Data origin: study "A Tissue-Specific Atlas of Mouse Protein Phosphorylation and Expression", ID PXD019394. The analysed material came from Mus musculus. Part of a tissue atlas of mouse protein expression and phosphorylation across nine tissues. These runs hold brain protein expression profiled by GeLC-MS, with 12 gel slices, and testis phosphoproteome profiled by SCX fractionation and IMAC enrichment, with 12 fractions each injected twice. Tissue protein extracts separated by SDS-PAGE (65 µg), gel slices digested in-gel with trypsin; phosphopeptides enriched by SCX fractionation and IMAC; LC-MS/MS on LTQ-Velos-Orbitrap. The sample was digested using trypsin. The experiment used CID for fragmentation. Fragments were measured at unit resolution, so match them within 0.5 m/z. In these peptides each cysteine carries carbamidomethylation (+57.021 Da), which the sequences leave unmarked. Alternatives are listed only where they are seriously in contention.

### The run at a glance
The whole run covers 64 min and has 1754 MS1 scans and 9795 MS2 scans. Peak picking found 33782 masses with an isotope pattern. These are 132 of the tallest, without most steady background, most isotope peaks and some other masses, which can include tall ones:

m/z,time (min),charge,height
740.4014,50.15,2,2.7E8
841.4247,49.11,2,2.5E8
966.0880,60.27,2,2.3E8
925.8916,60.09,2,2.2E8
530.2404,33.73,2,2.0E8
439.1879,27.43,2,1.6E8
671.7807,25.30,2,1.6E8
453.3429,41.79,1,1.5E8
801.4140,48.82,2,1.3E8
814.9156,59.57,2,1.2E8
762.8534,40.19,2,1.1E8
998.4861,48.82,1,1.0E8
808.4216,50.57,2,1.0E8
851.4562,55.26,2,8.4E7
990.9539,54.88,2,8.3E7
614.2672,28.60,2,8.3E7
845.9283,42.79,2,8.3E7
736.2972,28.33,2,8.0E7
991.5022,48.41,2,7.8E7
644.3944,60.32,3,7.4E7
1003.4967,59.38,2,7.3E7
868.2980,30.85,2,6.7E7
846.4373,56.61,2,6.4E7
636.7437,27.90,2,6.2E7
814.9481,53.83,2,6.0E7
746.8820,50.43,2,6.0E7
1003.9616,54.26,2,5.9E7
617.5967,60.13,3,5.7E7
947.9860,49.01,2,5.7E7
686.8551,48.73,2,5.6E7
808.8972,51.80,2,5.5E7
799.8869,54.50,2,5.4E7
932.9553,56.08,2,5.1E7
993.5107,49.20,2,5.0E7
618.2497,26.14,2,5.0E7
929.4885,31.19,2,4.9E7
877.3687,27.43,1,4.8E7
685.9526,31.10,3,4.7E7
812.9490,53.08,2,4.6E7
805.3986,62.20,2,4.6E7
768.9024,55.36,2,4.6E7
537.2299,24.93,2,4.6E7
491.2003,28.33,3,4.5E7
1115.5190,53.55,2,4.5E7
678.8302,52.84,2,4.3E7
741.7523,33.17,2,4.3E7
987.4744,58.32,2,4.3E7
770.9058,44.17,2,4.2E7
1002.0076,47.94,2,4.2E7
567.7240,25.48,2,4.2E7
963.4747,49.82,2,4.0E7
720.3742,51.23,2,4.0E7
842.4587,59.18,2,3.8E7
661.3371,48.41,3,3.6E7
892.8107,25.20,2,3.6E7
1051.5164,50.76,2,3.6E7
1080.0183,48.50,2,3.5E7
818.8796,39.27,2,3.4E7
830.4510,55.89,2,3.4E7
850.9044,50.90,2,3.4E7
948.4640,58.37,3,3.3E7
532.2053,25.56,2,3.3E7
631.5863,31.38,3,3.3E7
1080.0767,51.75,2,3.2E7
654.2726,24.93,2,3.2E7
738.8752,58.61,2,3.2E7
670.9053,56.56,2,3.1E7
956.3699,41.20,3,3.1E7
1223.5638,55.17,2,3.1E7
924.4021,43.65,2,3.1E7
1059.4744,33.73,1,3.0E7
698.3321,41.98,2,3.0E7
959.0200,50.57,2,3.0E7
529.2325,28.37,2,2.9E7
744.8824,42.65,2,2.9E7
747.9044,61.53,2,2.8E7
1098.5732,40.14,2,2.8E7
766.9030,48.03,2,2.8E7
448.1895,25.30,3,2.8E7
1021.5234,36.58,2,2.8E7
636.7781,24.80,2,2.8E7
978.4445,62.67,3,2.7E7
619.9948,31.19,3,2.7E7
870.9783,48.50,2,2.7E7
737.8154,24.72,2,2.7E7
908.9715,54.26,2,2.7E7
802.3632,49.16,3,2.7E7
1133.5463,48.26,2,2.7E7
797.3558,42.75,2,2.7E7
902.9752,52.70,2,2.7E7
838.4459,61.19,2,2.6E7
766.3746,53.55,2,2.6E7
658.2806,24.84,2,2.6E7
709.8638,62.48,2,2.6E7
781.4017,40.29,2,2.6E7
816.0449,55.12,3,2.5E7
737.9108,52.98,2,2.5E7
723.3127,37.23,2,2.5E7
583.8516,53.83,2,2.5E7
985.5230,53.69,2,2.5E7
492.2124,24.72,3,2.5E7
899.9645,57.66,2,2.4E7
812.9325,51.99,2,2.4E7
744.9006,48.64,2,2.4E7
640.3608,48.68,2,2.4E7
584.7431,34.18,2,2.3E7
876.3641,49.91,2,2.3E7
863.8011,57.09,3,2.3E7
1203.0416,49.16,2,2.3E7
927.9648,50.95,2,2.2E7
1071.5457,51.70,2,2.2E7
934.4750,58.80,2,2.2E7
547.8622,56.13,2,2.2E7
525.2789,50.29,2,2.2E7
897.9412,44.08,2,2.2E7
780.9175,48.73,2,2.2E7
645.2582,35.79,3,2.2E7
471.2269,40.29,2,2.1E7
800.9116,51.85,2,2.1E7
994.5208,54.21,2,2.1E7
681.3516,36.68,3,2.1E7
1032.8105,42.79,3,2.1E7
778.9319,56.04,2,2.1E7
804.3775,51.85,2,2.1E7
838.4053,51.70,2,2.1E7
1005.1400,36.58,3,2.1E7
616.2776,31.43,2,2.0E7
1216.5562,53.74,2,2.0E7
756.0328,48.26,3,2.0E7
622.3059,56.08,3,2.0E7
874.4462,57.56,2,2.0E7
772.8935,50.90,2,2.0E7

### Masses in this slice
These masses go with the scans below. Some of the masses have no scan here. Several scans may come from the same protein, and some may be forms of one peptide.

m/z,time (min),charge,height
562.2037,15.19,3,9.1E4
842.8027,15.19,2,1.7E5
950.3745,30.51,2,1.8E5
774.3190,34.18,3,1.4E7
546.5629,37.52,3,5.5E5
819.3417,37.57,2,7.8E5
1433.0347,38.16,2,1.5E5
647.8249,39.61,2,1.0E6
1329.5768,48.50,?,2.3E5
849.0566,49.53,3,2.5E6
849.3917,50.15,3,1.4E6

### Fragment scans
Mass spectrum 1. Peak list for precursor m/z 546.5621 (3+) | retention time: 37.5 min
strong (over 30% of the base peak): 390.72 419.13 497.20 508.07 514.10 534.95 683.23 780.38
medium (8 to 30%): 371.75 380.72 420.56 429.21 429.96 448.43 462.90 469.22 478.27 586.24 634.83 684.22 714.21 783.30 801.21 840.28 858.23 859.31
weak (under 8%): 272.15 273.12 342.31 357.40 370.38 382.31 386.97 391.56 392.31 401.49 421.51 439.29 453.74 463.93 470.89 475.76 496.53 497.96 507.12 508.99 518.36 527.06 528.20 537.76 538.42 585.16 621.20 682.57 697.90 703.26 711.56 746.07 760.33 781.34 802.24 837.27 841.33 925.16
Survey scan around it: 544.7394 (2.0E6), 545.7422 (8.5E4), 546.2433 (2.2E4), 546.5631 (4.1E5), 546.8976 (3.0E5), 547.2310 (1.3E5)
Potential peptides:
  KSYS[Phospho]PASGPPFS[Phospho]PR - 70%
  KS[Phospho]YSPASGPPFS[Phospho]PR - 25%
Annotation (first sequence):
* 272.15 = y2
* 586.24 = y4
* 683.23 = y5
* 780.38 = y6
* 390.72 = y6 2+
* 837.27 = y7
* 419.13 = y7 2+
* 462.90 = y8 2+
* 714.21 = b6
* 801.21 = b7
* 858.23 = b8
* 478.27 = b9 2+
* 585.16 = y5-H3PO4
* 783.30 = b7-H2O
* 760.33 = b8-H3PO4
* 840.28 = b8-H2O
* 380.72 = b8-H3PO4 2+
* 429.21 = b9-H3PO4 2+
* 469.22 = b9-H2O 2+
* 634.83 = b12-H3PO4 2+
* 514.10 = prec-H3PO4 3+
* 684.22 = y5 isotope
* 781.34 = y6 isotope
* 802.24 = b7 isotope
* 841.33 = b8-H2O isotope

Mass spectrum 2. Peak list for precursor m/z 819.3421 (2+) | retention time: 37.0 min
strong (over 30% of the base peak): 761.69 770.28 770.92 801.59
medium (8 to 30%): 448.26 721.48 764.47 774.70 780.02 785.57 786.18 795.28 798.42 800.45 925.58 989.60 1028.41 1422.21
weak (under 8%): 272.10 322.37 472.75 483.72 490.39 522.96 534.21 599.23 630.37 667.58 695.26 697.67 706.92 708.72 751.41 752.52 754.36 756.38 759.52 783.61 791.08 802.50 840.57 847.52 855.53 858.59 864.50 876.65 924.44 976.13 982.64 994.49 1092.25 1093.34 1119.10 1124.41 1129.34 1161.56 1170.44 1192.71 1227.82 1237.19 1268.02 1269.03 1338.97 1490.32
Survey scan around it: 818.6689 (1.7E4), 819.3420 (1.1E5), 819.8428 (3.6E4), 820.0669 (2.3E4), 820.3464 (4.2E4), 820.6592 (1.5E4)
Potential peptides:
  KSYS[Phospho]PASGPPFS[Phospho]PR - 95%
  KS[Phospho]YSPASGPPFS[Phospho]PR - 5%
Annotation (first sequence):
* 272.10 = y2
* 780.02 = y6
* 1092.25 = y10
* 1422.21 = y12
* 770.28 = prec-H3PO4 2+

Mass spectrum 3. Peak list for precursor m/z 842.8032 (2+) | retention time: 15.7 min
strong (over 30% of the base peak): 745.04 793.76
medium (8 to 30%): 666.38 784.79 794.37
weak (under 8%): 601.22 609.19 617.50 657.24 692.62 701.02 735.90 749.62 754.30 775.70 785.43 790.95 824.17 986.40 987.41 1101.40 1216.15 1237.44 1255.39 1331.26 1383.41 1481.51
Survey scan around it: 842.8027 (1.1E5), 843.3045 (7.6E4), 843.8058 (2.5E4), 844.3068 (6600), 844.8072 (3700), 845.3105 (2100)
Potential peptides:
  SVS[Phospho]DDDS[Phospho]EETQKGK - 50%
  SVS[Phospho]DDDSEET[Phospho]QKGK - 35%
  S[Phospho]VSDDDS[Phospho]EETQKGK - 5%
Annotation (first sequence):
* 986.40 = y8
* 666.38 = y11 2+
* 749.62 = y12 2+
* 701.02 = y12-H3PO4 2+
* 601.22 = b6-H3PO4
* 1255.39 = b11-H3PO4
* 1383.41 = b12-H3PO4
* 692.62 = b12-H3PO4 2+
* 793.76 = prec-H3PO4 2+
* 987.41 = y8 isotope

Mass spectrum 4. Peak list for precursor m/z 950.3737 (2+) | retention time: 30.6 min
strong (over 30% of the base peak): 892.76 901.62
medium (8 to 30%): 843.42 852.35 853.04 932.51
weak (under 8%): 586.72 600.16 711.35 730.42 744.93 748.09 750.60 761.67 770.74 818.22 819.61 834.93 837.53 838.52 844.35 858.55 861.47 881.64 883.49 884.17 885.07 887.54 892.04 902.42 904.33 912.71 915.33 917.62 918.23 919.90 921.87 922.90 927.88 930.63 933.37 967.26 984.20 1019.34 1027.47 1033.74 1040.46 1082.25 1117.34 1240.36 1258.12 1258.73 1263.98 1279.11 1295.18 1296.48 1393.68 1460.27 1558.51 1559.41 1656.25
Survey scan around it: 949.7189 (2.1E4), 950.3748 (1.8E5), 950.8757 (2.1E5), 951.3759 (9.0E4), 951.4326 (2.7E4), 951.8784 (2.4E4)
Potential peptides:
  FNVKEEAS[Phospho]SGSESGS[Phospho]PK - 50%
  FNVKEEAS[Phospho]SGSES[Phospho]GSPK - 10%
  FNVKEEAS[Phospho]SGS[Phospho]ESGSPK - 10%
  FNVKEEAS[Phospho]S[Phospho]GSESGSPK - 5%
Annotation (first sequence):
* 818.22 = b7
* 901.62 = prec-H3PO4 2+

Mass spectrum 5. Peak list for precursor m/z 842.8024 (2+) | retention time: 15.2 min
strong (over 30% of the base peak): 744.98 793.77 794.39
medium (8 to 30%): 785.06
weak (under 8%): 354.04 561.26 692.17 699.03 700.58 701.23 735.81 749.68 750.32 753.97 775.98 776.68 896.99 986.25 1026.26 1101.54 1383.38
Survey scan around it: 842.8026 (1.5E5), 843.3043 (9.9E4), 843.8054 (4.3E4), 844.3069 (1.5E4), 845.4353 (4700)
Potential peptides:
  SVS[Phospho]DDDS[Phospho]EETQKGK - 95%
Annotation:
* 561.26 = y5
* 986.25 = y8
* 749.68 = y12 2+
* 354.04 = b3
* 700.58 = y12-H3PO4 2+
* 1026.26 = b9-H3PO4
* 1383.38 = b12-H3PO4
* 692.17 = b12-H3PO4 2+
* 793.77 = prec-H3PO4 2+

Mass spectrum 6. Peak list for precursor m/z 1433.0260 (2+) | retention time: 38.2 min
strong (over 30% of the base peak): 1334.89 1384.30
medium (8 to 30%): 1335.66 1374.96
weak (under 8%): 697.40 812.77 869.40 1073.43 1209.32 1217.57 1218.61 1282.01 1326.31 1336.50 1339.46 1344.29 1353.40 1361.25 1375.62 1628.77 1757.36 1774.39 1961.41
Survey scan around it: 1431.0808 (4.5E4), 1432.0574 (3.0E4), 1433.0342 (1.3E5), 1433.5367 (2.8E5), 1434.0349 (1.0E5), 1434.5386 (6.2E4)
Potential peptides:
  GLMAGGRPEGQYS[Phospho]EDEDT[Phospho]DTEEYR - 60%
  GLMAGGRPEGQYS[Phospho]EDEDTDT[Phospho]EEYR - 10%
  GLMAGGRPEGQYS[Phospho]EDEDTDTEEY[Phospho]R - 10%
Annotation (first sequence):
* 697.40 = y5
* 1218.61 = y19 2+
* 869.40 = b9
* 1217.57 = b12
* 1384.30 = prec-H3PO4 2+

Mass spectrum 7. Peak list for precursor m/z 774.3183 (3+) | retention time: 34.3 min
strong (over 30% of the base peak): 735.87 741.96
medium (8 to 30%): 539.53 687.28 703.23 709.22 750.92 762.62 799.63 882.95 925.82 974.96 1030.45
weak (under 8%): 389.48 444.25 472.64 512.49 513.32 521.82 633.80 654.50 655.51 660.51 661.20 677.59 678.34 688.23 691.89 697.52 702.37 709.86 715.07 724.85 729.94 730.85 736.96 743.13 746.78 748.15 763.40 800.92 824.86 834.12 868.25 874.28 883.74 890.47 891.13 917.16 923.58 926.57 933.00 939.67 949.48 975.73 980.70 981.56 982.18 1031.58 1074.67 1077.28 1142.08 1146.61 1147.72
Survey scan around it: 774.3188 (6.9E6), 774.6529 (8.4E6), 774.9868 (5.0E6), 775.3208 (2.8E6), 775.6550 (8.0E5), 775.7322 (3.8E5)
Potential peptides:
  MLQAIS[Phospho]PKQS[Phospho]PSSSPT[Phospho]HER - 40%
  MLQAIS[Phospho]PKQS[Phospho]PSSS[Phospho]PTHER - 35%
  MLQAIS[Phospho]PKQSPSSS[Phospho]PT[Phospho]HER - 10%
  MLQAIS[Phospho]PKQS[Phospho]PSS[Phospho]SPTHER - 5%
Annotation (first sequence):
* 750.92 = y12 2+
* 799.63 = y13 2+
* 882.95 = y14 2+
* 974.96 = y16 2+
* 444.25 = b4
* 949.48 = b8
* 890.47 = y15-H3PO4 2+
* 925.82 = y16-H3PO4 2+
* 709.22 = b13-H3PO4 2+
* 539.53 = b9 2+ or y9 2+
* 741.96 = prec-H3PO4 3+

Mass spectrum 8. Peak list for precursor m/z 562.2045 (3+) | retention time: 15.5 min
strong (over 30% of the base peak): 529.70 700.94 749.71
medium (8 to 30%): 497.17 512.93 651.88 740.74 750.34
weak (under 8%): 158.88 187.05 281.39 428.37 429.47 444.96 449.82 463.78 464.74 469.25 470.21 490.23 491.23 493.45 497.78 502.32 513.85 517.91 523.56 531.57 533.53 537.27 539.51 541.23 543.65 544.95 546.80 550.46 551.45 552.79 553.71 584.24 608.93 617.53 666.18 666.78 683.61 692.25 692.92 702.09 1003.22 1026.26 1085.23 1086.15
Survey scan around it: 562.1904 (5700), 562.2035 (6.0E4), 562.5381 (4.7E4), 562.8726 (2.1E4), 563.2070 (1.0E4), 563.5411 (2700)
Potential peptides:
  SVS[Phospho]DDDS[Phospho]EETQKGK - 80%
  SVS[Phospho]DDDSEET[Phospho]QKGK - 20%
Annotation (first sequence):
* 281.39 = y5 2+
* 551.45 = y9 2+
* 608.93 = y10 2+
* 749.71 = y12 2+
* 533.53 = y13 3+
* 700.94 = y12-H3PO4 2+
* 740.74 = y12-H2O 2+
* 1026.26 = b9-H3PO4
* 692.25 = b12-H3PO4 2+
* 529.70 = prec-H3PO4 3+

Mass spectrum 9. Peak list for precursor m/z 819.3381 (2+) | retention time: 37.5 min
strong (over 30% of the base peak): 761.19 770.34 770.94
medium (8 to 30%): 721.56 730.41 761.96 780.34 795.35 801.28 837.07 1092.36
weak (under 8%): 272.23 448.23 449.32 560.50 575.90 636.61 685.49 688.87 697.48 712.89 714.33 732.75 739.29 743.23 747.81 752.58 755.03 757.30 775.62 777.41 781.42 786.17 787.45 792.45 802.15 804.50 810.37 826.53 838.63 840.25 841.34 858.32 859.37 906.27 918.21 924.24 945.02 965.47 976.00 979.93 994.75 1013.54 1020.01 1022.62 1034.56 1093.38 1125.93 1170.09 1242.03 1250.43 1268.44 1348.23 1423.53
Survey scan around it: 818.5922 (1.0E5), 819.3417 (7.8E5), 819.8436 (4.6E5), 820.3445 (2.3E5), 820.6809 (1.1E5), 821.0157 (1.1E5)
Same precursor as scan 2. Shared peaks include that scan's y2, y6 and y10.
Potential peptides:
  KSYS[Phospho]PASGPPFS[Phospho]PR - 60%
  KS[Phospho]YSPASGPPFS[Phospho]PR - 25%
  KSY[Phospho]SPASGPPFS[Phospho]PR - 15%
Annotation (first sequence):
* 272.23 = y2
* 780.34 = y6
* 837.07 = y7
* 924.24 = y8
* 1092.36 = y10
* 714.33 = b6
* 801.28 = b7
* 858.32 = b8
* 739.29 = y7-H3PO4
* 826.53 = y8-H3PO4
* 906.27 = y8-H2O
* 448.23 = b4-H3PO4
* 841.34 = b8-NH3
* 1268.44 = b12-H3PO4
* 770.34 = prec-H3PO4 2+
* 810.37 = prec-H2O 2+
* 449.32 = b4-H3PO4 isotope
* 781.42 = y6 isotope
* 802.15 = b7 isotope
* 1093.38 = y10 isotope

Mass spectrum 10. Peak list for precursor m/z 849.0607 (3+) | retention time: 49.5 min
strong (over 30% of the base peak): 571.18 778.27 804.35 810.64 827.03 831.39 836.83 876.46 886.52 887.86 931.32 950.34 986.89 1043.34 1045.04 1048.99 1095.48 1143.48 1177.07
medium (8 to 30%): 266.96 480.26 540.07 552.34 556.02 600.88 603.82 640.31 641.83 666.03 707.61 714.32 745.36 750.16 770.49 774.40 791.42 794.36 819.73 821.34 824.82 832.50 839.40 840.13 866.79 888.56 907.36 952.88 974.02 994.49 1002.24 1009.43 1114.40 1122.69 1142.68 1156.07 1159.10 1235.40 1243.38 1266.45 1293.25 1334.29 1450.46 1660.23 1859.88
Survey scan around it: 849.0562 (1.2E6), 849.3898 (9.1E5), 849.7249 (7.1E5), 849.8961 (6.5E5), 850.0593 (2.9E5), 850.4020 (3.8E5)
Potential peptides:
  KLVNPLELGNSSS[Phospho]QDEIT[Phospho]TPSR - 25%
  KLVNPLELGNSS[Phospho]SQDEIT[Phospho]TPSR - 15%
  KLVNPLELGNSSS[Phospho]QDEITT[Phospho]PSR - 15%
  KLVNPLELGNSS[Phospho]SQDEITT[Phospho]PSR - 15%
Annotation (first sequence):
* 1293.25 = y10
* 791.42 = y13 2+
* 819.73 = y14 2+
* 876.46 = y15 2+
* 552.34 = b5
* 794.36 = b7
* 907.36 = b8
* 540.07 = b10 2+
* 774.40 = b14 2+
* 952.88 = b17 2+
* 1043.34 = b18 2+
* 1142.68 = b20 2+
* 641.83 = y11-H3PO4 2+
* 994.49 = b18-H3PO4 2+
* 1045.04 = b19-H3PO4 2+
* 1177.07 = b21-H2O 2+

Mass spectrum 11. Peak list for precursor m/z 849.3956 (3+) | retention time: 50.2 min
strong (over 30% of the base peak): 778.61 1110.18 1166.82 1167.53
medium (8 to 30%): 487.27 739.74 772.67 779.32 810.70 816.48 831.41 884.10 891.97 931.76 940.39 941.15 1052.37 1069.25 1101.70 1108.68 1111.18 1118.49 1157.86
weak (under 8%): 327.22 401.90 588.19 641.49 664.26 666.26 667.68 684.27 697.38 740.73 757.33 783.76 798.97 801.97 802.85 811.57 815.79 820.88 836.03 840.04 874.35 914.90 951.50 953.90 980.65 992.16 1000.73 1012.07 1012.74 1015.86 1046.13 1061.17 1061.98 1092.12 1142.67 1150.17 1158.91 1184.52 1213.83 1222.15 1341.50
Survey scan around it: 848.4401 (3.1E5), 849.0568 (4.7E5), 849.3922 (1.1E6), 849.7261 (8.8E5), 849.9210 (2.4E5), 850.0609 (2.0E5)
Potential peptides:
  LVNPLELGNS[Phospho]SS[Phospho]QDEITTPSRK as its M+1 isotope - 25%
  LVNPLELGNSS[Phospho]S[Phospho]QDEITTPSRK as its M+1 isotope - 20%
  LVNPLELGNS[Phospho]SS[Phospho]Q[Deamidated]DEITTPSRK - 20%
  LVNPLELGNS[Phospho]S[Phospho]SQDEITTPSRK as its M+1 isotope - 15%
Annotation (first sequence):
* 487.27 = y4
* 401.90 = y7 2+
* 1341.50 = y11
* 884.10 = y15 2+
* 940.39 = y16 2+
* 1110.18 = y19 2+
* 1166.82 = y20 2+
* 778.61 = y20 3+
* 327.22 = b3
* 666.26 = b6
* 779.32 = b7
* 1012.74 = y18-H3PO4 2+
* 1052.37 = y18-H2O 2+
* 1061.17 = y19-H3PO4 2+
* 1118.49 = y20-H3PO4 2+
* 772.67 = y20-H2O 3+ or y20-NH3 3+
* 816.48 = prec-H3PO4 3+

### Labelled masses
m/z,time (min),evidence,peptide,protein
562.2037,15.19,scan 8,SVS[Phospho]DDDS[Phospho]EETQKGK (site uncertain),Sycp2
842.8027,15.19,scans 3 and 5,SVS[Phospho]DDDS[Phospho]EETQKGK,Sycp2
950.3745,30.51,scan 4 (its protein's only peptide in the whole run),FNVKEEAS[Phospho]SGSESGS[Phospho]PK (only a guess),"Chd2, if the peptide is right (rests on one peptide)"
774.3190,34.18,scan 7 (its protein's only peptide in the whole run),MLQAIS[Phospho]PKQS[Phospho]PSSSPT[Phospho]HER (site uncertain),Pcyt1a (rests on one peptide)
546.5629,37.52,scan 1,KSYS[Phospho]PASGPPFS[Phospho]PR (site uncertain),Sycp2
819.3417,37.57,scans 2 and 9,KSYS[Phospho]PASGPPFS[Phospho]PR (site uncertain),Sycp2
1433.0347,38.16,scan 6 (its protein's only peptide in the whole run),GLMAGGRPEGQYS[Phospho]EDEDT[Phospho]DTEEYR (uncertain),"Ric8a, if the peptide is right (rests on one peptide)"
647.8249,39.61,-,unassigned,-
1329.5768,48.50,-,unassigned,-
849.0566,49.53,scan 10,KLVNPLELGNSSS[Phospho]QDEIT[Phospho]TPSR (only a guess),"Sycp2, if the peptide is right"
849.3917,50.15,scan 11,LVNPLELGNS[Phospho]SS[Phospho]QDEITTPSRK as its M+1 isotope (only a guess),"Sycp2, if the peptide is right"

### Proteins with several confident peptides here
- Scans 1, 2, 3, 5, 8 and 9: 2 peptides of Synaptonemal complex protein 2 (Sycp2, Q9CUU3). These scans cover residues 644-657 and 1153-1166 of its 1500 residues. Scans 10 and 11 may belong here too.